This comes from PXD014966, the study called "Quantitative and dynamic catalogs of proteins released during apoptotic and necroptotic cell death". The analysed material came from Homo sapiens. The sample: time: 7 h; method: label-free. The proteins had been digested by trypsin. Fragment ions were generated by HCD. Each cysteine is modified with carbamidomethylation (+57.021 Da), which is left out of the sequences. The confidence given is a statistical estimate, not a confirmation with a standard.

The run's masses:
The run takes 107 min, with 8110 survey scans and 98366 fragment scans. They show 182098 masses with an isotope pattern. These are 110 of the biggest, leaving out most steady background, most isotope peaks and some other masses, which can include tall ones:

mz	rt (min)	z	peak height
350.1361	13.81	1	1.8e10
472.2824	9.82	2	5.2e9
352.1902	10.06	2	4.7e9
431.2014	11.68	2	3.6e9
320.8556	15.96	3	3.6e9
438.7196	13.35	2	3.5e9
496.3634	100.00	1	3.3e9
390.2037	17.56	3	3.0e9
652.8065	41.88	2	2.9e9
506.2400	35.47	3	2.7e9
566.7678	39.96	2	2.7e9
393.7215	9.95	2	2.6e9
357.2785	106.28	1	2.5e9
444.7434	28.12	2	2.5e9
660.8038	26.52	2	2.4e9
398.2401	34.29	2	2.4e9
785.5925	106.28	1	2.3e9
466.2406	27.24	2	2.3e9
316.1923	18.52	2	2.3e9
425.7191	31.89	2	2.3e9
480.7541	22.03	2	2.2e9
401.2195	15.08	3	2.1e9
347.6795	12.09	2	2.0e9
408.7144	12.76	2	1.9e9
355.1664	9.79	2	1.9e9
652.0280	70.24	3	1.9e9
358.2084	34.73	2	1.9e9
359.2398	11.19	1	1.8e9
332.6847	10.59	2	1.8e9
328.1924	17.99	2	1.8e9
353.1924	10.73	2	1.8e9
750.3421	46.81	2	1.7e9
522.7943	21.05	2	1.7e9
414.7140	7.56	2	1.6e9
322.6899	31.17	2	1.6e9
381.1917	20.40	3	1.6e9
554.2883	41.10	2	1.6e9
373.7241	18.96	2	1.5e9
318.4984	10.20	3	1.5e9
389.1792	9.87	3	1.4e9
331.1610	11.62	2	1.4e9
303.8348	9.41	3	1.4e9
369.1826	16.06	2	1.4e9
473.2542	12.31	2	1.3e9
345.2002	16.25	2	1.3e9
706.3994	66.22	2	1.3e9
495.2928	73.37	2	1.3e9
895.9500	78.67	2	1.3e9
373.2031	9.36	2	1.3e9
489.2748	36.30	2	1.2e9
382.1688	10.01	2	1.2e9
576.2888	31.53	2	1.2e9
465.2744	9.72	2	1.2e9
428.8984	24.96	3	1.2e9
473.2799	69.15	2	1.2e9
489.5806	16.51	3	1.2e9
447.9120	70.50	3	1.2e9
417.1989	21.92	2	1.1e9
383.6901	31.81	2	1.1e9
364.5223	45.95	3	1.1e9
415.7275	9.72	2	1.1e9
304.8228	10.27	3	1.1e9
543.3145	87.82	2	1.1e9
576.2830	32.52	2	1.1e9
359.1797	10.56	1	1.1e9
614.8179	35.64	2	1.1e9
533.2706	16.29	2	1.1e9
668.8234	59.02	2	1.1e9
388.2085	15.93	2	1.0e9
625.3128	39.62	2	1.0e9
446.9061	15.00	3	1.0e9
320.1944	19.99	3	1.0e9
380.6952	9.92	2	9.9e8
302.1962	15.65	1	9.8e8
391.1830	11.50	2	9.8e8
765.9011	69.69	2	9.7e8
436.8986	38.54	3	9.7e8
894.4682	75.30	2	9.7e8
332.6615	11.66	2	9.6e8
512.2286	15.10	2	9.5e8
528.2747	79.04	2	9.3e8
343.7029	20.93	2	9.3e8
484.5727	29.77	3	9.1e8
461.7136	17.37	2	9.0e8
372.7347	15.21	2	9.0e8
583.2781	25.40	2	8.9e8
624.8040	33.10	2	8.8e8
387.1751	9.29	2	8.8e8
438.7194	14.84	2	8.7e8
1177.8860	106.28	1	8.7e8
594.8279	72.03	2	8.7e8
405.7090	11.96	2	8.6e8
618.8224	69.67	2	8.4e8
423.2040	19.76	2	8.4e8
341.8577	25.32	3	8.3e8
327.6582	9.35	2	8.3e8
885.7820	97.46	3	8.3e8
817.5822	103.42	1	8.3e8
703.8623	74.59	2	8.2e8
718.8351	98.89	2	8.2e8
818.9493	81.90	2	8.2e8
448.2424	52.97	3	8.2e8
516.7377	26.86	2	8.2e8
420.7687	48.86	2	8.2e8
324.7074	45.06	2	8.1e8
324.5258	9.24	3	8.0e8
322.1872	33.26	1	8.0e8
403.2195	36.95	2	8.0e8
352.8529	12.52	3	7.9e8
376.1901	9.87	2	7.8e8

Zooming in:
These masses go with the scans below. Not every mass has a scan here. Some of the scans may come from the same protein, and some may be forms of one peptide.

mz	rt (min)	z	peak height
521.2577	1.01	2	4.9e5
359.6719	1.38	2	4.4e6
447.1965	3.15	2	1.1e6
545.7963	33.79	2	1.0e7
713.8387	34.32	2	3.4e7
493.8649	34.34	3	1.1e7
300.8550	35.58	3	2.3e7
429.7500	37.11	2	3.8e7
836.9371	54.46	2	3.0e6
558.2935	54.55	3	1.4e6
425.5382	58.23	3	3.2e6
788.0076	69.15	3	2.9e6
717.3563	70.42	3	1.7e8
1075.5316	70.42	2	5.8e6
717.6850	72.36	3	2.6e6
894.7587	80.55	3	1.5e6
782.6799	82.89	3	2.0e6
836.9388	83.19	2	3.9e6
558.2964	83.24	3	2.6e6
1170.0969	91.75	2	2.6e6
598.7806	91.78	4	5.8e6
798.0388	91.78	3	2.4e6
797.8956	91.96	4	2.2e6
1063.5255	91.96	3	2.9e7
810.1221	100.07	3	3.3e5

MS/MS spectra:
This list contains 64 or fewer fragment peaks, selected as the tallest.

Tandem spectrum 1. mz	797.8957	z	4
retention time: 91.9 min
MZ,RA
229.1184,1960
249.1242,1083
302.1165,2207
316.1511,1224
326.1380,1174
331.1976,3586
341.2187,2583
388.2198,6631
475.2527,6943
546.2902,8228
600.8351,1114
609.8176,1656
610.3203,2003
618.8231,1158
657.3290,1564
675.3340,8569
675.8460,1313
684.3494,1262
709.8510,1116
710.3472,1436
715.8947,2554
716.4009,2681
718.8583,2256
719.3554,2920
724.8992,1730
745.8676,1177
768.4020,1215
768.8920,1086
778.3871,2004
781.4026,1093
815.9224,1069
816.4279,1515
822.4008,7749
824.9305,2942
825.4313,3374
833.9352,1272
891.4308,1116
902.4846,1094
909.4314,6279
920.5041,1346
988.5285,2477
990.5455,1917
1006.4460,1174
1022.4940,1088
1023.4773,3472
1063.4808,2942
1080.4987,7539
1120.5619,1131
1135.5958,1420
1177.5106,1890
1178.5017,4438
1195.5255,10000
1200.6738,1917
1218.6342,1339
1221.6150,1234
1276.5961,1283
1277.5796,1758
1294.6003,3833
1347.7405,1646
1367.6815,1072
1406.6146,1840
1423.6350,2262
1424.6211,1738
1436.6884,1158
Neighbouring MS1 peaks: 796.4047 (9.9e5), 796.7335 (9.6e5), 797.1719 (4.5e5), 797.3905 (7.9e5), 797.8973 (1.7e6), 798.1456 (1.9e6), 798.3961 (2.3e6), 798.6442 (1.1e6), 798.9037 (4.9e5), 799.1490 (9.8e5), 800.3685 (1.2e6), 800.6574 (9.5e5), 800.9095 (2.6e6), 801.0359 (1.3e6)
Putative peptide: LVSQTGPVHAPIFTMSVEVDGNSFEASGPSK
Probability: 99%
From: Interleukin enhancer-binding factor 3 (ILF3, Q12906)
Assigned peaks: [(331.20, "y3"), (388.22, "y4"), (475.25, "y5"), (546.29, "y6"), (675.33, "y7"), (822.40, "y8"), (909.43, "y9"), (1023.48, "y10"), (1080.50, "y11"), (1195.53, "y12"), (1294.60, "y13"), (1423.64, "y14"), (990.55, "b10"), (1200.67, "b12"), (600.84, "b12 2+"), (1347.74, "b13"), (724.90, "b14 2+"), (833.94, "b16 2+"), (657.33, "y7-H2O"), (891.43, "y9-H2O"), (1006.45, "y10-NH3"), (1063.48, "y11-NH3"), (1177.51, "y12-H2O"), (1178.50, "y12-NH3"), (1276.60, "y13-H2O"), (1277.58, "y13-NH3"), (1406.61, "y14-NH3"), (1436.69, "y28-NH3 2+"), (902.48, "b9-NH3"), (715.89, "b14-H2O 2+"), (824.93, "b16-H2O 2+"), (825.43, "b16-NH3 2+"), (988.53, "b19-H2O 2+"), (229.12, "int VE"), (249.12, "int FT"), (316.15, "int SVE"), (716.40, "b14-H2O 2+ M+1")]

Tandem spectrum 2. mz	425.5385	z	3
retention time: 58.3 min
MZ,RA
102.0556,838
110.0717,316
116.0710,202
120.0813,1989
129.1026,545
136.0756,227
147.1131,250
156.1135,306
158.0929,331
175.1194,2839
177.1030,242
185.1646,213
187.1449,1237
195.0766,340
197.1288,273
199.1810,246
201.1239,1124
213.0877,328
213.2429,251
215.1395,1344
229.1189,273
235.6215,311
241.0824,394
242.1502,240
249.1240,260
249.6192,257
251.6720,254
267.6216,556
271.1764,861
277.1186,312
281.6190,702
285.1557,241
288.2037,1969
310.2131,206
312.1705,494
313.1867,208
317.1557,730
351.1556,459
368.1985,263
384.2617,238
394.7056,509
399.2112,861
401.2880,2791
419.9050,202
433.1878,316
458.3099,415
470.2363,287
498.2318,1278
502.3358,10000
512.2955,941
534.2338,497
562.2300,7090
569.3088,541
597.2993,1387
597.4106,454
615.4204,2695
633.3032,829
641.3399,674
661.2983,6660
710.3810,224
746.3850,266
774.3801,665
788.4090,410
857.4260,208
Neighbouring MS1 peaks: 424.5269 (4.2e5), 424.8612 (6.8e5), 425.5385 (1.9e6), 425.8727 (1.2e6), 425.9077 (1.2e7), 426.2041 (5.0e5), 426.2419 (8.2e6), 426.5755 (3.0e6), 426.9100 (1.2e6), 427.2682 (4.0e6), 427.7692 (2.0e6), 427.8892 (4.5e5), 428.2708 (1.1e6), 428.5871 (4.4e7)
Putative peptide: EEDLFELSHR
Probability: 99%
From: Protein diaphanous homolog 3 (DIAPH3, Q9NSV4)
Assigned peaks: [(175.12, "y1"), (399.21, "y3"), (512.30, "y4"), (641.34, "y5"), (788.41, "y6"), (394.71, "y6 2+"), (158.09, "y1-NH3"), (312.17, "y5-H2O 2+"), (241.08, "b2-H2O"), (102.06, "a1"), (110.07, "immonium H"), (120.08, "immonium F")]
Probably co-isolated: M[Oxidation]REEVITLIR (3+), giving y2 288.20, y3 401.29, b3 433.19, y4 502.34, b4 562.23, y5 615.42, b5 661.30, b6 774.38

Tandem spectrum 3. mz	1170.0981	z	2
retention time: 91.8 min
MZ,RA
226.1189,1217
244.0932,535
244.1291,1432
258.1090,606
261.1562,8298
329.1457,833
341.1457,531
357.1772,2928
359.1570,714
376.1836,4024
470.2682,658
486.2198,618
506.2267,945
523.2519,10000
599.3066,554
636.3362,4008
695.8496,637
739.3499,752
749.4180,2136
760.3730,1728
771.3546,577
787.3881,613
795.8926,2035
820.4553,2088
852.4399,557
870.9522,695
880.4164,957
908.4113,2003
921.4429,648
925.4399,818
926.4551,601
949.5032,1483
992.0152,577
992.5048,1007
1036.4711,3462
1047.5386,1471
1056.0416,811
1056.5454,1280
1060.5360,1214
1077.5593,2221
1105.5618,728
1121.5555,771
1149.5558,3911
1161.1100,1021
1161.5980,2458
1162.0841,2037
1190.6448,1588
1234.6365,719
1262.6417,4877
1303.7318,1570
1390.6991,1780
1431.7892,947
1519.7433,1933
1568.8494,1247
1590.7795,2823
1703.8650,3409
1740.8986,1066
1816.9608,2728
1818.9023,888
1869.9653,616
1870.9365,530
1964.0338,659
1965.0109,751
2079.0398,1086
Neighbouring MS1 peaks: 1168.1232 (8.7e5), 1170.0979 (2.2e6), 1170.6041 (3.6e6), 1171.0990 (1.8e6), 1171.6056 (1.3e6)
Putative peptide: IDQLEGDHQLIQEALIFDNK
Probability: 99%
From: Alpha-actinin-1 (ACTN1, P12814)
Assigned peaks: [(261.16, "y2"), (376.18, "y3"), (523.25, "y4"), (636.34, "y5"), (749.42, "y6"), (820.46, "y7"), (949.50, "y8"), (1077.56, "y9"), (1190.64, "y10"), (1303.73, "y11"), (1431.79, "y12"), (1568.85, "y13"), (1740.90, "y15"), (870.95, "y15 2+"), (992.02, "y17 2+"), (1056.04, "y18 2+"), (357.18, "b3"), (599.31, "b5"), (771.35, "b7"), (908.41, "b8"), (1036.47, "b9"), (1149.56, "b10"), (1262.64, "b11"), (1390.70, "b12"), (695.85, "b12 2+"), (1519.74, "b13"), (760.37, "b13 2+"), (1590.78, "b14"), (795.89, "b14 2+"), (1703.87, "b15"), (852.44, "b15 2+"), (1816.96, "b16"), (1964.03, "b17"), (2079.04, "b18"), (244.13, "y2-NH3"), (359.16, "y3-NH3"), (506.23, "y4-NH3"), (1060.54, "y9-NH3"), (1965.01, "y17-H2O"), (1047.54, "y18-NH3 2+"), (880.42, "a8"), (1121.56, "a10"), (244.09, "int DQ"), (258.11, "int QE"), (329.15, "int QEA"), (486.22, "int DQLE"), (1056.55, "y18 2+ M+1")]

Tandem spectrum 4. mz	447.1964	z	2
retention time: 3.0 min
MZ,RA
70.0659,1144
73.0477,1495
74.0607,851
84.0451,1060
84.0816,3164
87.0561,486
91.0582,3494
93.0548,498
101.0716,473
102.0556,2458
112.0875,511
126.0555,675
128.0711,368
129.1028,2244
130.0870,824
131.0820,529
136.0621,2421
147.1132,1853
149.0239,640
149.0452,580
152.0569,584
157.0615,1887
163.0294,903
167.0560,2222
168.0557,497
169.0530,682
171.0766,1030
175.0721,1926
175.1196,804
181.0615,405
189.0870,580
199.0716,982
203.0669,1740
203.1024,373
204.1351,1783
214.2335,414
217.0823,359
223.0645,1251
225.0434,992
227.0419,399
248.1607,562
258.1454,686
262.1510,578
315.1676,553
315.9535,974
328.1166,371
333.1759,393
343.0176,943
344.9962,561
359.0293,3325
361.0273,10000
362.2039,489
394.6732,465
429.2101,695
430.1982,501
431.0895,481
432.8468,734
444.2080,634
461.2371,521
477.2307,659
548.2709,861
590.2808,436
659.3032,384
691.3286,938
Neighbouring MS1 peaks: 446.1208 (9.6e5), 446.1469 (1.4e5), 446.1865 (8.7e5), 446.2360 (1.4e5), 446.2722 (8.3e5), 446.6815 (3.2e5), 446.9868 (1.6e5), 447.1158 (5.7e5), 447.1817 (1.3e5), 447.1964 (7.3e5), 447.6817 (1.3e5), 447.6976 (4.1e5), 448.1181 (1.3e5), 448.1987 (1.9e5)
Putative peptide: SDTEQEGK
Probability: 99%
From: THO complex subunit 5 (THOC5, Q13769)
Assigned peaks: [(147.11, "y1"), (204.14, "y2"), (333.18, "y3"), (461.24, "y4"), (590.28, "y5"), (691.33, "y6"), (203.07, "b2"), (129.10, "y1-H2O"), (130.09, "y1-NH3"), (315.17, "y3-H2O"), (444.21, "y4-NH3"), (394.67, "y7-H2O 2+"), (175.07, "a2"), (74.06, "immonium T"), (84.05, "immonium E-H2O"), (84.08, "immonium K-NH3"), (101.07, "immonium Q"), (102.06, "immonium E")]

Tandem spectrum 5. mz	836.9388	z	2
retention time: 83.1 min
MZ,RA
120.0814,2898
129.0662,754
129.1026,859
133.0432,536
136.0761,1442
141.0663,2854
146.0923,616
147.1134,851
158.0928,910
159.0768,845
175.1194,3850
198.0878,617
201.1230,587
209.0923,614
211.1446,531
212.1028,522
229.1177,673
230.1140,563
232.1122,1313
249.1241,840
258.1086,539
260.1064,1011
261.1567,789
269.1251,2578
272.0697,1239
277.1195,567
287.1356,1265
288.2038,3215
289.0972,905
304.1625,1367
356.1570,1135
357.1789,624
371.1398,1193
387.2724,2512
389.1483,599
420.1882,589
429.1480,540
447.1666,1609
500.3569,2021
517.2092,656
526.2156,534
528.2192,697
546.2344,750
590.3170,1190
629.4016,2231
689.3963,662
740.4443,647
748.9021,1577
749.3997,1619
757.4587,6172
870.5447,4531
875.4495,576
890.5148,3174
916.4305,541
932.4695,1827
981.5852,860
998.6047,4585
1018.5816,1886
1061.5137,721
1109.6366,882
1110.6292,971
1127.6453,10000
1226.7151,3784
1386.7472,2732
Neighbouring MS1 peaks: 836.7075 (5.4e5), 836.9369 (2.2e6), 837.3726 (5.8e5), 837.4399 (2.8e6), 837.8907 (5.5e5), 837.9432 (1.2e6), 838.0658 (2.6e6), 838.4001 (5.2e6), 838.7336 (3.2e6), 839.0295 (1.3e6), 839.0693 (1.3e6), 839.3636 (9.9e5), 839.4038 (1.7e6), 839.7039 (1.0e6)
Putative peptide: GTQCVEQIQELVLR
Probability: 99%
From: BRCA2 and CDKN1A-interacting protein (BCCIP, Q9P287)
Assigned peaks: [(175.12, "y1"), (288.20, "y2"), (387.27, "y3"), (500.36, "y4"), (629.40, "y5"), (757.46, "y6"), (870.54, "y7"), (998.60, "y8"), (1127.65, "y9"), (1226.72, "y10"), (1386.75, "y11"), (159.08, "b2"), (287.14, "b3"), (447.17, "b4"), (546.23, "b5"), (916.43, "b8"), (158.09, "y1-NH3"), (1109.64, "y9-H2O"), (748.90, "y12-H2O 2+"), (141.07, "b2-H2O"), (269.13, "b3-H2O"), (528.22, "b5-H2O"), (201.12, "int VE-CO"), (212.10, "int TQ-H2O"), (229.12, "int VE"), (230.11, "int TQ"), (232.11, "int CV-CO"), (258.11, "int EQ"), (260.11, "int CV"), (289.10, "int QC"), (357.18, "int VEQ"), (371.14, "int CVE-H2O"), (389.15, "int CVE"), (517.21, "int QCVE"), (133.04, "immonium C(cam)"), (749.40, "y12-H2O 2+ M+1")]

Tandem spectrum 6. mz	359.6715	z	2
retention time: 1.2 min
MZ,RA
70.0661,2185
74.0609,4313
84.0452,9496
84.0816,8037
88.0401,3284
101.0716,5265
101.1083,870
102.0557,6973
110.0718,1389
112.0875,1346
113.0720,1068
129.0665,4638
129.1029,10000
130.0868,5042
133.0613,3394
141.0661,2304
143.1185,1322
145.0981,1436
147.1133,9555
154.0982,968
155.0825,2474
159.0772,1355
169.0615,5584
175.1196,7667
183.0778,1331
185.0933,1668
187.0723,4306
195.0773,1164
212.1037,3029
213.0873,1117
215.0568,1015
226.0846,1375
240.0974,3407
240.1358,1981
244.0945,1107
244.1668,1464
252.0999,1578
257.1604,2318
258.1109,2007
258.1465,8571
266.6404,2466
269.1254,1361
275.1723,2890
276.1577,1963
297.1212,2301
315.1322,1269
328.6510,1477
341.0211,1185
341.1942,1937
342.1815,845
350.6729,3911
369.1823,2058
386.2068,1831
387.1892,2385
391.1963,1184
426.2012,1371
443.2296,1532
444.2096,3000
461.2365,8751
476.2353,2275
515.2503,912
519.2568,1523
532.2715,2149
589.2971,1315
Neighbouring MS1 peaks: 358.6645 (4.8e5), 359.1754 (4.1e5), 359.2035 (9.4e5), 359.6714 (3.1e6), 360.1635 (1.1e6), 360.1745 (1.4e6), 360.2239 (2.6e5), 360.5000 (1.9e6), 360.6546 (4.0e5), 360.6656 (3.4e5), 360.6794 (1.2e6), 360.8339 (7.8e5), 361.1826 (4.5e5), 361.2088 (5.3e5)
Putative peptide: EGAGEQK
Probability: 99%
From: Interleukin enhancer-binding factor 3 (ILF3, Q12906)
Assigned peaks: [(147.11, "y1"), (275.17, "y2"), (461.24, "y4"), (532.27, "y5"), (266.64, "y5 2+"), (589.30, "y6"), (187.07, "b2"), (258.11, "b3"), (315.13, "b4"), (129.10, "y1-H2O"), (130.09, "y1-NH3"), (257.16, "y2-H2O"), (258.15, "y2-NH3"), (386.21, "y3-H2O"), (387.19, "y3-NH3"), (443.23, "y4-H2O"), (444.21, "y4-NH3"), (515.25, "y5-NH3"), (169.06, "b2-H2O"), (240.10, "b3-H2O"), (297.12, "b4-H2O"), (102.06, "a1"), (159.08, "a2"), (350.67, "parent-H2O 2+"), (129.07, "int GA"), (84.05, "immonium E-H2O"), (84.08, "immonium K-NH3"), (101.07, "immonium Q"), (101.11, "immonium K")]

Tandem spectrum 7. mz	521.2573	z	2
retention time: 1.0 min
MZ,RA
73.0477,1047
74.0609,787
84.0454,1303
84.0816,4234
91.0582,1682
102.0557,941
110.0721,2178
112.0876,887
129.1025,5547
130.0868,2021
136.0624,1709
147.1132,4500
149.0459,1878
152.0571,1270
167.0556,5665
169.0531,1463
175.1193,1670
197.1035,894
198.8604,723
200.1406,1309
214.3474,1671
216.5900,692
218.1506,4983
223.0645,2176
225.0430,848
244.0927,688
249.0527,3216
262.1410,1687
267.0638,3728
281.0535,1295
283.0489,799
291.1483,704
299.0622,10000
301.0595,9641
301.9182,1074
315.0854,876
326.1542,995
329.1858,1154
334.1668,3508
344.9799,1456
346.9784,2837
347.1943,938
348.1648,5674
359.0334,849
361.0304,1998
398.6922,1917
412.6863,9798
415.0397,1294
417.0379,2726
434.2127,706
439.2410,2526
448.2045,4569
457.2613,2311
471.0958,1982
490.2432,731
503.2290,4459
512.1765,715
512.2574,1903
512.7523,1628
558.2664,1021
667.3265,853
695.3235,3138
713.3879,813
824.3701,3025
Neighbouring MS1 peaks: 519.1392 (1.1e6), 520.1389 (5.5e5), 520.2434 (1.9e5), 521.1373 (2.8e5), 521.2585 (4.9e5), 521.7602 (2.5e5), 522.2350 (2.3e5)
Putative peptide: GRDQTHEAK
Probability: 90%
From: THO complex subunit 5 (THOC5, Q13769)
Assigned peaks: [(147.11, "y1"), (218.15, "y2"), (347.19, "y3"), (558.27, "b5"), (695.32, "b6"), (348.16, "b6 2+"), (824.37, "b7"), (412.69, "b7 2+"), (448.20, "b8 2+"), (129.10, "y1-H2O"), (130.09, "y1-NH3"), (200.14, "y2-H2O"), (329.19, "y3-H2O"), (197.10, "b2-NH3"), (667.33, "a6"), (512.26, "parent-H2O 2+"), (512.75, "parent-NH3 2+"), (74.06, "immonium T"), (84.05, "immonium E-H2O"), (84.08, "immonium K-NH3"), (102.06, "immonium E"), (110.07, "immonium H"), (112.09, "immonium R-NH3")]

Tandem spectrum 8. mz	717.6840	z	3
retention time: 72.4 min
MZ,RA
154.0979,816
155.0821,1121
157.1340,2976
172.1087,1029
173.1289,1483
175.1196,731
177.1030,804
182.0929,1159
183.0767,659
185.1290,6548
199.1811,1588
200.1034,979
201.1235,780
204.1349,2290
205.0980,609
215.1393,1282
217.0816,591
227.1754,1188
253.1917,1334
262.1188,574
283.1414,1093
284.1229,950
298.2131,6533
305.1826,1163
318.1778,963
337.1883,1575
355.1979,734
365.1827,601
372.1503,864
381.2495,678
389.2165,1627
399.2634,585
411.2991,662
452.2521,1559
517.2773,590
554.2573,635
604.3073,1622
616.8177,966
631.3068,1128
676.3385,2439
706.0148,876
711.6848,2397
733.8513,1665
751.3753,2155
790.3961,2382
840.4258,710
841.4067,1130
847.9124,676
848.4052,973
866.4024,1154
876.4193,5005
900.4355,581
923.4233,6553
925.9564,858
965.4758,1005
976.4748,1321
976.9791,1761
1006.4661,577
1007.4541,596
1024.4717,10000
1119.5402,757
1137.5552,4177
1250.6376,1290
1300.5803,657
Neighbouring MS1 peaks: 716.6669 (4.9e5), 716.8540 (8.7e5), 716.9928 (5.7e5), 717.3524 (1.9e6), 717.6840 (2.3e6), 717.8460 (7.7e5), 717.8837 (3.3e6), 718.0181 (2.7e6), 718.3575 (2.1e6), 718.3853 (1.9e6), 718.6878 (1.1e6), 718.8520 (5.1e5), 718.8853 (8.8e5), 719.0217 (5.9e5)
Putative peptide: QATVGDIN[Deamidated]TERPGMLDFTGK
Probability: 99%
From: Acyl-CoA-binding protein (DBI, P07108)
Assigned peaks: [(204.13, "y2"), (305.18, "y3"), (452.25, "y4"), (965.48, "y9"), (676.34, "y12 2+"), (733.85, "y13 2+"), (790.40, "y14 2+"), (847.91, "y15 2+"), (876.42, "y16 2+"), (925.96, "y17 2+"), (976.47, "y18 2+"), (200.10, "b2"), (182.09, "b2-H2O"), (183.08, "b2-NH3"), (283.14, "b3-H2O"), (284.12, "b3-NH3"), (554.26, "b6-H2O"), (841.41, "b16-H2O 2+"), (172.11, "a2"), (711.68, "parent-H2O 3+"), (976.98, "y18 2+ M+1")]

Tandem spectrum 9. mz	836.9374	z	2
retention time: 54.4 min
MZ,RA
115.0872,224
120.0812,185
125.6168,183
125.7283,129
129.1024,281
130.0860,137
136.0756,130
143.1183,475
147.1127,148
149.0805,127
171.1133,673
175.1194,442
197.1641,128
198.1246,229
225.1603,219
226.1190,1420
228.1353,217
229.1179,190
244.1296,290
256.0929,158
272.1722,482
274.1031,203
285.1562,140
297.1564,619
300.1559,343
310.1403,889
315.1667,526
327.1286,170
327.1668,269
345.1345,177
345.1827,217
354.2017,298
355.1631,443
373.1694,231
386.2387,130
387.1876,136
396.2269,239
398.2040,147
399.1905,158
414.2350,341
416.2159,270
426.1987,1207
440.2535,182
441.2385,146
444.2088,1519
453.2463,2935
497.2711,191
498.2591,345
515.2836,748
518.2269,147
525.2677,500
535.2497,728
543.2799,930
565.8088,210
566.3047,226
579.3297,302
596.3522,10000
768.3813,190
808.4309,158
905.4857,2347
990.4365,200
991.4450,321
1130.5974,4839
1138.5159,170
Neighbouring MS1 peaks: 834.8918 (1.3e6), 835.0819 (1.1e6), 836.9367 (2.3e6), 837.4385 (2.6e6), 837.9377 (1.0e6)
Putative peptide: AVESGVPQPPDPPVQR
Probability: 99%
From: BRCA2 and CDKN1A-interacting protein (BCCIP, Q9P287)
Assigned peaks: [(175.12, "y1"), (596.35, "y5"), (808.43, "y7"), (905.49, "y8"), (453.25, "y8 2+"), (1130.60, "y10"), (171.11, "b2"), (300.16, "b3"), (387.19, "b4"), (444.21, "b5"), (543.28, "b6"), (579.33, "y5-NH3"), (426.20, "b5-H2O"), (525.27, "b6-H2O"), (143.12, "a2"), (416.22, "a5"), (515.28, "a6"), (198.12, "int PQ-CO"), (226.12, "int PQ"), (228.14, "int VQ"), (229.12, "int VE"), (244.13, "int SGV"), (256.09, "int ESG-H2O"), (274.10, "int ESG"), (310.14, "int PPD"), (373.17, "int VESG"), (535.25, "int PQPPD")]

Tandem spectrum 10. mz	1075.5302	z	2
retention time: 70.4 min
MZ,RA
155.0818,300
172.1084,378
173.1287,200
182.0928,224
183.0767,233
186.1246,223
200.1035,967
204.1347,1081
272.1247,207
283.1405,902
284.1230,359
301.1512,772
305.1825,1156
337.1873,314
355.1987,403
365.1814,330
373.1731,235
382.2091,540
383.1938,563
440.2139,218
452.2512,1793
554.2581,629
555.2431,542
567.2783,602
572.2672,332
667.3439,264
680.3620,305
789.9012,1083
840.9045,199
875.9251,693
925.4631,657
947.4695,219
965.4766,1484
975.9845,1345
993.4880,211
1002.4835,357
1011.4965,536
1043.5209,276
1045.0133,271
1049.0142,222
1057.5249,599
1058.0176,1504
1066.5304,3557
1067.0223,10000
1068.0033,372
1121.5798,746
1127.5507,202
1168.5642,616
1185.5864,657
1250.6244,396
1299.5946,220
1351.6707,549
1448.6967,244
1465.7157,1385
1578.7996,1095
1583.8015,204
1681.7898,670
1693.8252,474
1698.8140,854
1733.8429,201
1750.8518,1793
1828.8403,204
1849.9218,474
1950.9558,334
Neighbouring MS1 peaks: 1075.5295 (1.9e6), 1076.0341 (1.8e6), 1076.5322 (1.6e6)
Relative to scan 8, the neutral mass is about 0.98 Da lighter. Recurring here: that scan's b2, y2, y3, y4 and y9. Shifted by that mass, divided by the ion's charge: scan 8's y14 2+ to 789.90, y16 2+ to 875.93, y17 2+ to 925.46, y18 2+ to 975.98.
Putative peptide: QATVGDINTERPGMLDFTGK
Probability: 99%
From: Acyl-CoA-binding protein (DBI, P07108)
Assigned peaks: [(204.13, "y2"), (305.18, "y3"), (452.25, "y4"), (567.28, "y5"), (680.36, "y6"), (965.48, "y9"), (1121.58, "y10"), (1250.62, "y11"), (1351.67, "y12"), (1465.72, "y13"), (1578.80, "y14"), (789.90, "y14 2+"), (1693.83, "y15"), (1750.85, "y16"), (875.93, "y16 2+"), (1849.92, "y17"), (925.46, "y17 2+"), (1950.96, "y18"), (975.98, "y18 2+"), (1011.50, "y19 2+"), (200.10, "b2"), (301.15, "b3"), (572.27, "b6"), (1185.59, "b11"), (1583.80, "b15"), (1698.81, "b16"), (1002.48, "b19 2+"), (186.12, "y2-H2O"), (947.47, "y9-H2O"), (1448.70, "y13-NH3"), (182.09, "b2-H2O"), (183.08, "b2-NH3"), (283.14, "b3-H2O"), (284.12, "b3-NH3"), (382.21, "b4-H2O"), (383.19, "b4-NH3"), (440.21, "b5-NH3"), (554.26, "b6-H2O"), (555.24, "b6-NH3"), (667.34, "b7-H2O"), (1168.56, "b11-NH3"), (1681.79, "b16-NH3"), (840.90, "b16-H2O 2+"), (172.11, "a2"), (1066.53, "parent-H2O 2+"), (1067.02, "parent-NH3 2+"), (155.08, "int PG"), (272.12, "int VGD"), (373.17, "int TVGD")]

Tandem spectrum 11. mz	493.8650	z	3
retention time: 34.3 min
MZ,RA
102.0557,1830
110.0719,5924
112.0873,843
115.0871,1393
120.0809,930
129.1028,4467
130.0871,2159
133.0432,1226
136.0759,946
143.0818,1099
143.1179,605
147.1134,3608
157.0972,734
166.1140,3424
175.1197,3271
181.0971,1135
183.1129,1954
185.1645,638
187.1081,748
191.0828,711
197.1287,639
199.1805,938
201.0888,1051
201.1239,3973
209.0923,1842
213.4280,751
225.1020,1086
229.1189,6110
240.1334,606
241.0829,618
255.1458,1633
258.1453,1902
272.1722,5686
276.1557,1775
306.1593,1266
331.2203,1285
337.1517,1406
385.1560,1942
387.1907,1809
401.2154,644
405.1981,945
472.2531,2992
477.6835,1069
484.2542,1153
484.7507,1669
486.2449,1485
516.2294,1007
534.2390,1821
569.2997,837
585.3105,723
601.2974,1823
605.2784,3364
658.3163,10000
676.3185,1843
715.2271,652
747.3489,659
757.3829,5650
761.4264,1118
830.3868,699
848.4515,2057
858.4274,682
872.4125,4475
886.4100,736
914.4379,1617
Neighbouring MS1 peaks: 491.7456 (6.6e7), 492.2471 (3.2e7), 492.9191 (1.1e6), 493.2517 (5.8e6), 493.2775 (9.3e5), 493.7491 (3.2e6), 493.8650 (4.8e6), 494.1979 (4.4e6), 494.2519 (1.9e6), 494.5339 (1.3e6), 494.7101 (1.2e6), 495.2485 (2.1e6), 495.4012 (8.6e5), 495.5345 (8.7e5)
Putative peptide: EPQPEVAAAEEEK + an iron(III) ion in place of three protons (+52.911 Da) (site open)
Probability: 90%
From: Monocarboxylate transporter 4 (SLC16A3, O15427)
Assigned peaks: [(147.11, "y1"), (276.16, "y2"), (405.20, "y3"), (534.24, "y4"), (605.28, "y5"), (676.32, "y6"), (747.35, "y7"), (129.10, "y1-H2O"), (130.09, "y1-NH3"), (258.15, "y2-H2O"), (387.19, "y3-H2O"), (516.23, "y4-H2O"), (658.32, "y6-H2O"), (209.09, "b2-H2O"), (337.15, "b3-H2O"), (715.23, "b6-H2O"), (102.06, "a1")]

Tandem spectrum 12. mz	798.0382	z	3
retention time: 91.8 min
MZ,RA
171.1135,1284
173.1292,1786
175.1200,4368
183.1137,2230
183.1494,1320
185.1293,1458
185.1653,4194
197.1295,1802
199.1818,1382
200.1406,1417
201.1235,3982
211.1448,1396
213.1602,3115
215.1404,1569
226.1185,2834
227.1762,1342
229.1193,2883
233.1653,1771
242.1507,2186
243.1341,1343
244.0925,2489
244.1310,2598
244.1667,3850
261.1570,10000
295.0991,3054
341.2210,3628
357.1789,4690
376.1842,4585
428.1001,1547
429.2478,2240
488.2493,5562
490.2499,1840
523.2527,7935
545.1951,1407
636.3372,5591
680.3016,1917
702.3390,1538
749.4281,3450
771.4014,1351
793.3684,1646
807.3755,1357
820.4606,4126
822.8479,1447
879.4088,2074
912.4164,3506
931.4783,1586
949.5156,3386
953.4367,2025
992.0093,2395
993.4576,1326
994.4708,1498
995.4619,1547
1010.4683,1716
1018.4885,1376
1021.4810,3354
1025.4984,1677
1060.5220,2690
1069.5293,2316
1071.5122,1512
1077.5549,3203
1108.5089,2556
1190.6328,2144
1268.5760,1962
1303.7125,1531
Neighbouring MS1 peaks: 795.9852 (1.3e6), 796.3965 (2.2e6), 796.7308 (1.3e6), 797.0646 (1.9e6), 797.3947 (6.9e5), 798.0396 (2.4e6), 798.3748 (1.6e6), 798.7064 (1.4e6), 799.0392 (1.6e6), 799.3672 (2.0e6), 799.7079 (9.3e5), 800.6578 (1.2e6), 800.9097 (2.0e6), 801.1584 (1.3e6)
Relative to scan 3, this peptide measures about 52.91 Da heavier. Shared peaks include that scan's y3, y4, y5, y6, y7, y8, y9 and y10.
Putative peptide: IDQLEGDHQLIQEALIFDNK + an iron(III) ion in place of three protons (+52.911 Da) (site open)
Probability: 90%
From: Alpha-actinin-1 (ACTN1, P12814)
Assigned peaks: [(261.16, "y2"), (376.18, "y3"), (523.25, "y4"), (636.34, "y5"), (749.43, "y6"), (820.46, "y7"), (949.52, "y8"), (1077.55, "y9"), (1190.63, "y10"), (229.12, "b2"), (357.18, "b3"), (545.20, "b9 2+"), (244.13, "y2-NH3"), (1060.52, "y9-NH3"), (201.12, "a2"), (185.13, "int AL"), (199.18, "int LI-CO"), (227.18, "int LI"), (242.15, "int QL"), (244.09, "int DQ")]

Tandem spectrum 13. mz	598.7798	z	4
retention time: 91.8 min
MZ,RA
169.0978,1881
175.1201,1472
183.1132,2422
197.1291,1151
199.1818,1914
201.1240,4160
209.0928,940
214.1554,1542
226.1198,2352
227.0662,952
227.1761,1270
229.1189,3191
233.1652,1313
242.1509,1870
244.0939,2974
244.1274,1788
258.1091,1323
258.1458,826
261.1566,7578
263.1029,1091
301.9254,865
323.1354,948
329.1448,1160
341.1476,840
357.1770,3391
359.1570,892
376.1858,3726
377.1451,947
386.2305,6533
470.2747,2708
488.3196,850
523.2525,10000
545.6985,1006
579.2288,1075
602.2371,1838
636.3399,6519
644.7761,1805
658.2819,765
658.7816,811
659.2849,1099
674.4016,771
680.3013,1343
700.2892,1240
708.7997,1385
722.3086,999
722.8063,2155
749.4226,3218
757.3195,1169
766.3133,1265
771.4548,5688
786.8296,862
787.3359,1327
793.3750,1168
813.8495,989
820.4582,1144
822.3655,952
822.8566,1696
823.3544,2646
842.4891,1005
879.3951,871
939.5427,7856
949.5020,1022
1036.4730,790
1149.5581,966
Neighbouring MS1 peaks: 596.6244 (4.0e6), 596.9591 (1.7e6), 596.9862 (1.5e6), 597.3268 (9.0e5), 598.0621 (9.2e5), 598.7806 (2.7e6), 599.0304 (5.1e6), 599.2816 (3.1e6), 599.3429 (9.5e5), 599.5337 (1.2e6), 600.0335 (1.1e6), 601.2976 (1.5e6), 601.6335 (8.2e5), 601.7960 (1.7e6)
Same neutral mass and time as scan 12, whose b3, y2, y3, y4, y5, y6, y7 and y8 recur. So it is probably the same peptide, although on its own this scan gives no match.
Putative peptide: not identified

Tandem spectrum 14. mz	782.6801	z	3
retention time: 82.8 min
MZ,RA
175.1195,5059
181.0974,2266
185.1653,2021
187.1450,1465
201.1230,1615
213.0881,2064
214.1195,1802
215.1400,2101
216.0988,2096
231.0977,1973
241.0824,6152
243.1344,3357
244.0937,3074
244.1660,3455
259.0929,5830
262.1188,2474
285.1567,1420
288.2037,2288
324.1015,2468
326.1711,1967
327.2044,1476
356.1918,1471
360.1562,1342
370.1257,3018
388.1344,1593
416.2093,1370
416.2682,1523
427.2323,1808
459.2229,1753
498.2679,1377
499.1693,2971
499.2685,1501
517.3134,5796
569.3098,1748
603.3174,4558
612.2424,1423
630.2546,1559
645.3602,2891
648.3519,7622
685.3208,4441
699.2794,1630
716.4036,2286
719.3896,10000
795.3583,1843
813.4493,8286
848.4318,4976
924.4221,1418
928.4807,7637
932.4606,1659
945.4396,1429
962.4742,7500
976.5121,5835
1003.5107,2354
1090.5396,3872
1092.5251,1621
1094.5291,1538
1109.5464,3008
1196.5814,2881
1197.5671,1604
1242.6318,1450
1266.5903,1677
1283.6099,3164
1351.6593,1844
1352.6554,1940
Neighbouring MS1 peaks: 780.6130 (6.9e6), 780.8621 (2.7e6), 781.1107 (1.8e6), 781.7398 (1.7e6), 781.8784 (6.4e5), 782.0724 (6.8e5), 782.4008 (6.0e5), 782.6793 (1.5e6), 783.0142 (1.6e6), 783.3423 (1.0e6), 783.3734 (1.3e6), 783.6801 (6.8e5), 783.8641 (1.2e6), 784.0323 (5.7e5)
Putative peptide: EEEELSSQMSSFNEAMTQIR
Probability: 99%
From: Kinesin-like protein KIF2C (KIF2C, Q99661)
Assigned peaks: [(175.12, "y1"), (288.20, "y2"), (416.27, "y3"), (517.31, "y4"), (648.35, "y5"), (719.39, "y6"), (848.43, "y7"), (962.47, "y8"), (1109.55, "y9"), (1196.58, "y10"), (1283.61, "y11"), (259.09, "b2"), (388.13, "b3"), (416.21, "y7-NH3 2+"), (945.44, "y8-NH3"), (1092.53, "y9-NH3"), (1266.59, "y11-NH3"), (241.08, "b2-H2O"), (370.13, "b3-H2O"), (499.17, "b4-H2O"), (699.28, "b6-H2O"), (231.10, "a2"), (201.12, "int LS"), (215.14, "int EL-CO"), (216.10, "int SQ"), (243.13, "int EL"), (244.09, "int NE"), (262.12, "int FN")]

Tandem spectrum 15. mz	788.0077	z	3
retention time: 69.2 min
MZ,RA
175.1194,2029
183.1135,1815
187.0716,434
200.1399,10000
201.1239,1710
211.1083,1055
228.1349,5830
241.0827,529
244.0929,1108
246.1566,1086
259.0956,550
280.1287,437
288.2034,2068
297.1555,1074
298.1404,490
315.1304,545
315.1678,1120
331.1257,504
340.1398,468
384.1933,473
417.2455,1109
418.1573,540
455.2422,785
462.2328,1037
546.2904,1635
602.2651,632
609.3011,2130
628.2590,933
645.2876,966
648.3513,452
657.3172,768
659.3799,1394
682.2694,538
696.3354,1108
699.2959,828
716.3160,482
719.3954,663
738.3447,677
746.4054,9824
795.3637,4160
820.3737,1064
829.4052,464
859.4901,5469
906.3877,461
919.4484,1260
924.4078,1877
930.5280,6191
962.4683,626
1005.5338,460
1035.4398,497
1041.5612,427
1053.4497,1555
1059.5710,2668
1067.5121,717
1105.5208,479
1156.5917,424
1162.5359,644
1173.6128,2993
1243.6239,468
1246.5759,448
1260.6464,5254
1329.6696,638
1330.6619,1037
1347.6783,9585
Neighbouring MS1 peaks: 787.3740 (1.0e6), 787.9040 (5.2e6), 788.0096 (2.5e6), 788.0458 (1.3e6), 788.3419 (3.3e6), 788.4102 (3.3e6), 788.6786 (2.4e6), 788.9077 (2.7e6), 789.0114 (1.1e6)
Relative to scan 14, this peptide measures about 15.98 Da heavier. The peaks in common include that scan's b2, y1, y2, y5, y6 and y8.
Putative peptide: EEEELSSQM[Oxidation]SSFNEAMTQIR
Probability: 90%
From: Kinesin-like protein KIF2C (KIF2C, Q99661)
Assigned peaks: [(175.12, "y1"), (288.20, "y2"), (648.35, "y5"), (719.40, "y6"), (962.47, "y8"), (259.10, "b2"), (241.08, "b2-H2O"), (699.30, "b6-H2O")]

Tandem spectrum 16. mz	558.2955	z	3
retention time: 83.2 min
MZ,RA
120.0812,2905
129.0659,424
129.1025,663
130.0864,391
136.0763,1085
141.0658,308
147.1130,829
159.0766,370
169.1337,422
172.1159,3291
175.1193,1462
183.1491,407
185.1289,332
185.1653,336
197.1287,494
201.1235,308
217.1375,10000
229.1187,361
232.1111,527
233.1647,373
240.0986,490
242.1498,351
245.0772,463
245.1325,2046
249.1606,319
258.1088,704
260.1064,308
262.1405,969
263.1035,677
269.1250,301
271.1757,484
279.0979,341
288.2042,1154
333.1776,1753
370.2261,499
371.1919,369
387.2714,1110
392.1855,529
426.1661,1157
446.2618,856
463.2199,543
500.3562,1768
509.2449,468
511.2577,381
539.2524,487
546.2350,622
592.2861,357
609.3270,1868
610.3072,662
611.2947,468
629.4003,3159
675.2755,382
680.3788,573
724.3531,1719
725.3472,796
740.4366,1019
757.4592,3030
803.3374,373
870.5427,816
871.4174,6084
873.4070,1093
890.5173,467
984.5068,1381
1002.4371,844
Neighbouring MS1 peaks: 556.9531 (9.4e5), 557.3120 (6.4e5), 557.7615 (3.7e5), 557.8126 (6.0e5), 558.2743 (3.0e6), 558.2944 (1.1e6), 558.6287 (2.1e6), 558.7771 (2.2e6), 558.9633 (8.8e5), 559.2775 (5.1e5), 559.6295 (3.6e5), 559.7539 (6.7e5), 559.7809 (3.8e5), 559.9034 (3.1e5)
The same neutral mass as scan 5, in a different charge state and at about the same time. The peaks in common include that scan's b5, y1, y2, y3, y4, y5, y6 and y7.
Putative peptide: GTQCVEQIQELVLR
Probability: 99%
From: BRCA2 and CDKN1A-interacting protein (BCCIP, Q9P287)
Assigned peaks: [(175.12, "y1"), (288.20, "y2"), (387.27, "y3"), (500.36, "y4"), (629.40, "y5"), (757.46, "y6"), (870.54, "y7"), (159.08, "b2"), (546.24, "b5"), (675.28, "b6"), (803.34, "b7"), (271.18, "y2-NH3"), (740.44, "y6-NH3"), (370.23, "y6-H2O 2+"), (141.07, "b2-H2O"), (269.13, "b3-H2O"), (371.19, "int EQI")]
Probably co-isolated: MLFDYLADK (2+), giving y1 147.11, b2 245.13, y2 262.14, y3 333.18, y4 446.26, y5 609.33, y6 724.35, y7 871.42, y8 984.51

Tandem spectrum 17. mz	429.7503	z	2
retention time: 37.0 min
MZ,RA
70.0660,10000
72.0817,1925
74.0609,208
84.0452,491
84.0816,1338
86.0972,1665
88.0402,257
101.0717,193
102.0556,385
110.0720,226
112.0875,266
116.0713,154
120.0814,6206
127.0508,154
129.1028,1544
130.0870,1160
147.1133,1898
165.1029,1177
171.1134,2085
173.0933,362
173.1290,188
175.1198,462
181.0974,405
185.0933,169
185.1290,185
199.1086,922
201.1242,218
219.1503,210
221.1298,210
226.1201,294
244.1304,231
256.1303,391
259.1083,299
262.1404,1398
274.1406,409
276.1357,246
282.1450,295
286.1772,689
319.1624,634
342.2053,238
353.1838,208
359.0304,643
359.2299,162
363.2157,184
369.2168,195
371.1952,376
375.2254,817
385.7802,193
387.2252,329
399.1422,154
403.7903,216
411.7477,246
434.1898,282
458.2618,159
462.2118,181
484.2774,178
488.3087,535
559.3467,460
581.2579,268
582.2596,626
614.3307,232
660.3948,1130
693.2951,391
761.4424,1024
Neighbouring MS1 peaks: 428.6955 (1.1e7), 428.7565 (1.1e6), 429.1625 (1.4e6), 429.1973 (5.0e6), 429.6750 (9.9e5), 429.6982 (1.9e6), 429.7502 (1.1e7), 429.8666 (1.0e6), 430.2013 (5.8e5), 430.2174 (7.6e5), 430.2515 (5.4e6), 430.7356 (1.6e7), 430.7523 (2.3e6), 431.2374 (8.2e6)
Putative peptide: PTTALLDK
Probability: 99%
From: Interleukin enhancer-binding factor 3 (ILF3, Q12906)
Assigned peaks: [(147.11, "y1"), (262.14, "y2"), (375.23, "y3"), (488.31, "y4"), (559.35, "y5"), (660.39, "y6"), (761.44, "y7"), (199.11, "b2"), (371.20, "b4"), (484.28, "b5"), (129.10, "y1-H2O"), (130.09, "y1-NH3"), (244.13, "y2-H2O"), (181.10, "b2-H2O"), (282.15, "b3-H2O"), (353.18, "b4-H2O"), (171.11, "a2"), (173.09, "int TA"), (185.13, "int AL"), (256.13, "int TTA-H2O"), (274.14, "int TTA"), (286.18, "int TAL"), (342.21, "int LLD"), (387.23, "int TTAL"), (70.07, "immonium P"), (74.06, "immonium T"), (84.08, "immonium K-NH3"), (86.10, "immonium L/I"), (88.04, "immonium D")]

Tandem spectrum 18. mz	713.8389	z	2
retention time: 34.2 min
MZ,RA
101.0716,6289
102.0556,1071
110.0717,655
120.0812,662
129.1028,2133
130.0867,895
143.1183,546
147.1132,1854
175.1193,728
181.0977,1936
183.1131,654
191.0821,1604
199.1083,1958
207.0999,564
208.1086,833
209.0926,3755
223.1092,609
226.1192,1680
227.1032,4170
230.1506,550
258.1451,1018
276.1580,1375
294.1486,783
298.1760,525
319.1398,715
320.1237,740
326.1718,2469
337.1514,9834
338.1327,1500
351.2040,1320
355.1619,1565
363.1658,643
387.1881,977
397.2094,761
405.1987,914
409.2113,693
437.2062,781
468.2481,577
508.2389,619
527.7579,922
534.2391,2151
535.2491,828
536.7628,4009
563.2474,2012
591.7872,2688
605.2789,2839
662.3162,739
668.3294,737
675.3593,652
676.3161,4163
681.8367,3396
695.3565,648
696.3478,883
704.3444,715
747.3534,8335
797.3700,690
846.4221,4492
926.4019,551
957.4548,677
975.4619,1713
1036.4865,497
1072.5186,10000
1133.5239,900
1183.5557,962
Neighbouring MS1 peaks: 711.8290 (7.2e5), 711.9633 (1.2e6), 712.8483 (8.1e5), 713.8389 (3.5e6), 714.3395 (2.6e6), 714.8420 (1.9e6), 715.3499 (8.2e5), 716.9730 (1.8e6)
Against scan 11, this peptide measures about 52.91 Da lighter. Recurring here: that scan's y1, y2, y3, y4, y5, y6 and y7.
Putative peptide: EPQPEVAAAEEEK
Probability: 99%
From: Monocarboxylate transporter 4 (SLC16A3, O15427)
Assigned peaks: [(147.11, "y1"), (276.16, "y2"), (405.20, "y3"), (534.24, "y4"), (605.28, "y5"), (676.32, "y6"), (747.35, "y7"), (846.42, "y8"), (975.46, "y9"), (1072.52, "y10"), (536.76, "y10 2+"), (227.10, "b2"), (355.16, "b3"), (129.10, "y1-H2O"), (130.09, "y1-NH3"), (258.15, "y2-H2O"), (387.19, "y3-H2O"), (957.45, "y9-H2O"), (527.76, "y10-H2O 2+"), (1183.56, "y11-NH3"), (591.79, "y11-H2O 2+"), (209.09, "b2-H2O"), (337.15, "b3-H2O"), (338.13, "b3-NH3"), (563.25, "b5-H2O"), (662.32, "b6-H2O"), (102.06, "a1"), (199.11, "a2"), (226.12, "int PQ"), (326.17, "int PEV"), (397.21, "int PEVA"), (468.25, "int PEVAA"), (101.07, "immonium Q")]

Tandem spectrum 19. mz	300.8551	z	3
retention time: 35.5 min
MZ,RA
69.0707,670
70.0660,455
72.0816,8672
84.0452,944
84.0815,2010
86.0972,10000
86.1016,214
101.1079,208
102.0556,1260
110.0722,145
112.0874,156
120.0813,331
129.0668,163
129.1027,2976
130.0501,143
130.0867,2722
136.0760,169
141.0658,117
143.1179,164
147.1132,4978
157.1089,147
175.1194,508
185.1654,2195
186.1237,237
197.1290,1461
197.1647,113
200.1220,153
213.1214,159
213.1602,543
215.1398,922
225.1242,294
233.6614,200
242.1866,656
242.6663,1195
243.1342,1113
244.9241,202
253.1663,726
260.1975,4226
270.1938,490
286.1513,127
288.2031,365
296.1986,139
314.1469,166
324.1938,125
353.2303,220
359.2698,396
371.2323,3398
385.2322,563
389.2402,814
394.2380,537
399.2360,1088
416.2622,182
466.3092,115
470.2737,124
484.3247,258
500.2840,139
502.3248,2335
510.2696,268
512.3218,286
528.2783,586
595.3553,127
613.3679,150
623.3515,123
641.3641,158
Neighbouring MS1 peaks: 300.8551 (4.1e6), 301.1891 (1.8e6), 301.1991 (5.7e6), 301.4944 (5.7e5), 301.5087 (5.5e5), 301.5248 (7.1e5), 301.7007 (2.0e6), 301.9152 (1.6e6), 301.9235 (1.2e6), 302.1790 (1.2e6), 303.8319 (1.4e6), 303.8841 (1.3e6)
Putative peptide: LREIELK
Probability: 50%
Could also be: IREIELK (50%)
From: U2 snRNP-associated SURP motif-containing protein (U2SURP, O15042) (or a close relative)
Assigned peaks, taking the likeliest candidate: [(147.11, "y1"), (260.20, "y2"), (389.24, "y3"), (502.32, "y4"), (394.24, "y6 2+"), (270.19, "b2"), (399.24, "b3"), (200.12, "b3 2+"), (512.32, "b4"), (641.36, "b5"), (129.10, "y1-H2O"), (130.09, "y1-NH3"), (242.19, "y2-H2O"), (371.23, "y3-H2O"), (385.23, "y6-H2O 2+"), (253.17, "b2-NH3"), (623.35, "b5-H2O"), (484.32, "a4"), (613.37, "a5"), (215.14, "int EI-CO"), (225.12, "int EI-H2O"), (243.13, "int EI"), (286.15, "int RE"), (528.28, "int REIE"), (84.05, "immonium E-H2O"), (84.08, "immonium K-NH3"), (86.10, "immonium L/I"), (101.11, "immonium K"), (102.06, "immonium E"), (112.09, "immonium R-NH3")]

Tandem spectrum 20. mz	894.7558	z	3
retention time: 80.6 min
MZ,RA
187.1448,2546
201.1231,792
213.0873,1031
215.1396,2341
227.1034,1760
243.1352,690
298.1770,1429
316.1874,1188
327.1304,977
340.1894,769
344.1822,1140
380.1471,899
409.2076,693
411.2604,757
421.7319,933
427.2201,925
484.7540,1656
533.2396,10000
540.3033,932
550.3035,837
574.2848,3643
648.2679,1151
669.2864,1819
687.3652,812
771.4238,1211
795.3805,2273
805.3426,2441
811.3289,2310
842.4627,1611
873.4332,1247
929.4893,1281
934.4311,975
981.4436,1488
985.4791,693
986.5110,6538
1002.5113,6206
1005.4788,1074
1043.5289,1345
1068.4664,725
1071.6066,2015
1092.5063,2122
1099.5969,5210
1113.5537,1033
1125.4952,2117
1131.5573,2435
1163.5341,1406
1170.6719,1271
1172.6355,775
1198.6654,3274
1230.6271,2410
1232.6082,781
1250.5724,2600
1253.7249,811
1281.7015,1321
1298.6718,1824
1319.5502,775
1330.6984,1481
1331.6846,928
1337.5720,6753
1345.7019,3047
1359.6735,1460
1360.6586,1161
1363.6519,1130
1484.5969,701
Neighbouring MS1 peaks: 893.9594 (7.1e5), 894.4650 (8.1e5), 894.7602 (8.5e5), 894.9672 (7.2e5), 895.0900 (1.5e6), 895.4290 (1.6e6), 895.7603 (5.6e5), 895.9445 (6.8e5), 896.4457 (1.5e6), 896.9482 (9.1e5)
Putative peptide: RVLECLASGIVM[Oxidation]PDGSGIYDPCEK
Probability: 99%
From: Interleukin enhancer-binding factor 3 (ILF3, Q12906)
Assigned peaks: [(533.24, "y4"), (648.27, "y5"), (811.33, "y6"), (981.44, "y8"), (1068.47, "y9"), (1125.50, "y10"), (1337.57, "y12"), (669.29, "y12 2+"), (1484.60, "y13"), (771.42, "b6"), (842.46, "b7"), (421.73, "b7 2+"), (929.49, "b8"), (986.51, "b9"), (1099.60, "b10"), (550.30, "b10 2+"), (1198.67, "b11"), (1345.70, "b12"), (1319.55, "y12-H2O"), (484.75, "b9-H2O 2+"), (1281.70, "b12-CH4SO"), (1071.61, "a10"), (1170.67, "a11"), (873.43, "parent-CH4SO 3+"), (213.09, "int PD"), (215.14, "int LE-CO"), (243.14, "int LE")]

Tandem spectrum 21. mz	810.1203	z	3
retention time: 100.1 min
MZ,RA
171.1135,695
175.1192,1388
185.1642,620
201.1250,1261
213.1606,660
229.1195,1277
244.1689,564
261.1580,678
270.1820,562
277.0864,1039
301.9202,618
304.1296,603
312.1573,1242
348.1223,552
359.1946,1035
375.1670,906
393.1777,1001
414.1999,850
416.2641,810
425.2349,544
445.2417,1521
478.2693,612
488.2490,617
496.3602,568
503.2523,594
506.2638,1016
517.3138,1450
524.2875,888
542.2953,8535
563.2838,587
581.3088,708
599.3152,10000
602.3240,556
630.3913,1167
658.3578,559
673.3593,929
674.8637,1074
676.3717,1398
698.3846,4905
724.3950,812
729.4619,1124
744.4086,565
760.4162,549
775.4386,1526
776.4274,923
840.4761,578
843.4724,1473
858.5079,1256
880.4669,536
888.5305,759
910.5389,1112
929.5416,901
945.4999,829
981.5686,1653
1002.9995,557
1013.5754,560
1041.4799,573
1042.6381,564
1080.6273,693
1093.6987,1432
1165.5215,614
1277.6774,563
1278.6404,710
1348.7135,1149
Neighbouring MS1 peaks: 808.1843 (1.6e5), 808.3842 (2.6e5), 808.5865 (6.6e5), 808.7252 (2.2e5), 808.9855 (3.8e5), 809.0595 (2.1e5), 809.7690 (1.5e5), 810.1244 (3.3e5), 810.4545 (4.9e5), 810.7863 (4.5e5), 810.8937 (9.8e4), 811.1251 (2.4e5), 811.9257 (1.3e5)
Putative peptide: FSSAIGLVLLM[Oxidation]EAVAVLVGPPSGGK
Probability: 99%
From: Monocarboxylate transporter 4 (SLC16A3, O15427)
Assigned peaks: [(261.16, "y3"), (445.24, "y5"), (542.30, "y6"), (599.32, "y7"), (698.38, "y8"), (910.54, "y10"), (981.57, "y11"), (1080.63, "y12"), (393.18, "b4"), (506.26, "b5"), (563.28, "b6"), (676.37, "b7"), (775.44, "b8"), (888.53, "b9"), (1277.68, "b12"), (1348.71, "b13"), (524.29, "y6-H2O"), (581.31, "y7-H2O"), (304.13, "b3-H2O"), (375.17, "b4-H2O"), (488.25, "b5-H2O"), (658.36, "b7-H2O"), (478.27, "a5"), (171.11, "int IG"), (185.16, "int LV-CO"), (213.16, "int LV"), (270.18, "int GLV"), (277.09, "int M[Oxidation]E"), (348.12, "int M[Oxidation]EA"), (359.19, "int SSAI"), (503.25, "int LLM[Oxidation]E")]

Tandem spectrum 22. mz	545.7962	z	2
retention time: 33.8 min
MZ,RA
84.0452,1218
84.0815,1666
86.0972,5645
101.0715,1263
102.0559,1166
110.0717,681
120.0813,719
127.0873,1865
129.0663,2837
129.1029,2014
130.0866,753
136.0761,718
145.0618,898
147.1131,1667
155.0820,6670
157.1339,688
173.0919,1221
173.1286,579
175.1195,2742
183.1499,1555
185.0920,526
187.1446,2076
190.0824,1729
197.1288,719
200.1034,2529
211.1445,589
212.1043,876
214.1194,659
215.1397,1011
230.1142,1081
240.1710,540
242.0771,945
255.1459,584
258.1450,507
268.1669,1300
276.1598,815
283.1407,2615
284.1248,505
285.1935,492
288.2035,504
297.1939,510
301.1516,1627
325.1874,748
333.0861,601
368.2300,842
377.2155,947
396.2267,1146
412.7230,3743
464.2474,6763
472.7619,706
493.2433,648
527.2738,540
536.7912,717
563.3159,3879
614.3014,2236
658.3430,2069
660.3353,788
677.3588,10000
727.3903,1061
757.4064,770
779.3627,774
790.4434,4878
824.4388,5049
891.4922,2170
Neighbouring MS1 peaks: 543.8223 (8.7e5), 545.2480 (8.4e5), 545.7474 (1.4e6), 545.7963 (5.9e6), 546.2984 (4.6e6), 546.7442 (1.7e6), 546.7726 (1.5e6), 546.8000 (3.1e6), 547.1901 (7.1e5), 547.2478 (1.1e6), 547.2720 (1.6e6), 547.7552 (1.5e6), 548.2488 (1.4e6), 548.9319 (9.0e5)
Putative peptide: AGATLNVSTTR
Probability: 99%
From: Ankyrin repeat domain-containing protein 10 (ANKRD10, Q9NXR5)
Assigned peaks: [(175.12, "y1"), (377.22, "y3"), (464.25, "y4"), (563.32, "y5"), (677.36, "y6"), (790.44, "y7"), (891.49, "y8"), (129.07, "b2"), (200.10, "b3"), (301.15, "b4"), (660.34, "y6-NH3"), (472.76, "y9-H2O 2+"), (283.14, "b4-H2O"), (396.23, "b5-H2O"), (101.07, "a2"), (536.79, "parent-H2O 2+"), (173.09, "int AT"), (187.14, "int TL-CO"), (197.13, "int TL-H2O"), (212.10, "int GAT-H2O"), (214.12, "int NV"), (215.14, "int TL"), (230.11, "int GAT"), (86.10, "immonium L/I")]
Probably co-isolated: GPLPLSSQHR (2+), giving b2 155.08, b3 268.17, y4 527.27, y5 614.30, y6 727.39, y7 824.44

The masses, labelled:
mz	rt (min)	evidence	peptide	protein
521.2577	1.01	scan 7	GRDQTHEAK	THOC5
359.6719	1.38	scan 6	EGAGEQK	ILF3
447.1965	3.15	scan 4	SDTEQEGK	THOC5
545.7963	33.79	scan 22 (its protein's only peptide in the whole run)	AGATLNVSTTR	ANKRD10 (rests on one peptide)
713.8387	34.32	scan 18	EPQPEVAAAEEEK	SLC16A3
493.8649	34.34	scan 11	EPQPEVAAAEEEK and an iron(III) ion in place of three protons (+52.911 Da), position not fixed by the fragments	SLC16A3
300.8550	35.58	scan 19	LREIELK (I or L uncertain)	U2SURP (or a close relative)
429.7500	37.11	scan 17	PTTALLDK	ILF3
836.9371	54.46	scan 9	AVESGVPQPPDPPVQR	BCCIP
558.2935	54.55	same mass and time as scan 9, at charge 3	AVESGVPQPPDPPVQR	BCCIP
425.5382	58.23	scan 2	EEDLFELSHR	DIAPH3
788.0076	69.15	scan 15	EEEELSSQM[Oxidation]SSFNEAMTQIR	KIF2C
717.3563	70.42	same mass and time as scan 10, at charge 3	QATVGDINTERPGMLDFTGK	DBI
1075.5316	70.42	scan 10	QATVGDINTERPGMLDFTGK	DBI
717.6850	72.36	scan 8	QATVGDIN[Deamidated]TERPGMLDFTGK	DBI
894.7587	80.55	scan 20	RVLECLASGIVM[Oxidation]PDGSGIYDPCEK	ILF3
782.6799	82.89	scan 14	EEEELSSQMSSFNEAMTQIR	KIF2C
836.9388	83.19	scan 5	GTQCVEQIQELVLR	BCCIP
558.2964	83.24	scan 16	GTQCVEQIQELVLR	BCCIP
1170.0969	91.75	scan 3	IDQLEGDHQLIQEALIFDNK	ACTN1
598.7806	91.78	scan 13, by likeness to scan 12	IDQLEGDHQLIQEALIFDNK, carrying an iron(III) ion in place of three protons (+52.911 Da) at an undetermined site	ACTN1
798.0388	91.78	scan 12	IDQLEGDHQLIQEALIFDNK, carrying an iron(III) ion in place of three protons (+52.911 Da) at an undetermined site	ACTN1
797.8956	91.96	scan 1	LVSQTGPVHAPIFTMSVEVDGNSFEASGPSK	ILF3
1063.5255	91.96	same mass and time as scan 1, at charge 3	LVSQTGPVHAPIFTMSVEVDGNSFEASGPSK	ILF3
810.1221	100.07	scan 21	FSSAIGLVLLM[Oxidation]EAVAVLVGPPSGGK	SLC16A3

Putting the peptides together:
- Scans 1, 6, 17 and 20: 4 peptides of Interleukin enhancer-binding factor 3 (ILF3, Q12906). These scans cover residues 75-81, 120-127, 274-297 and 420-450 of its 894 residues.
- Scans 4 and 7: 2 peptides of THO complex subunit 5 (THOC5, Q13769). These scans cover residues 28-35 and 112-120 of its 683 residues.
- Scans 5, 9 and 16: 2 peptides of BRCA2 and CDKN1A-interacting protein (BCCIP, Q9P287). These scans cover residues 9-24 and 138-151 of its 314 residues.
- Scans 11, 18 and 21: 2 peptides of Monocarboxylate transporter 4 (SLC16A3, O15427). These scans cover residues 352-376 and 416-428 of its 465 residues.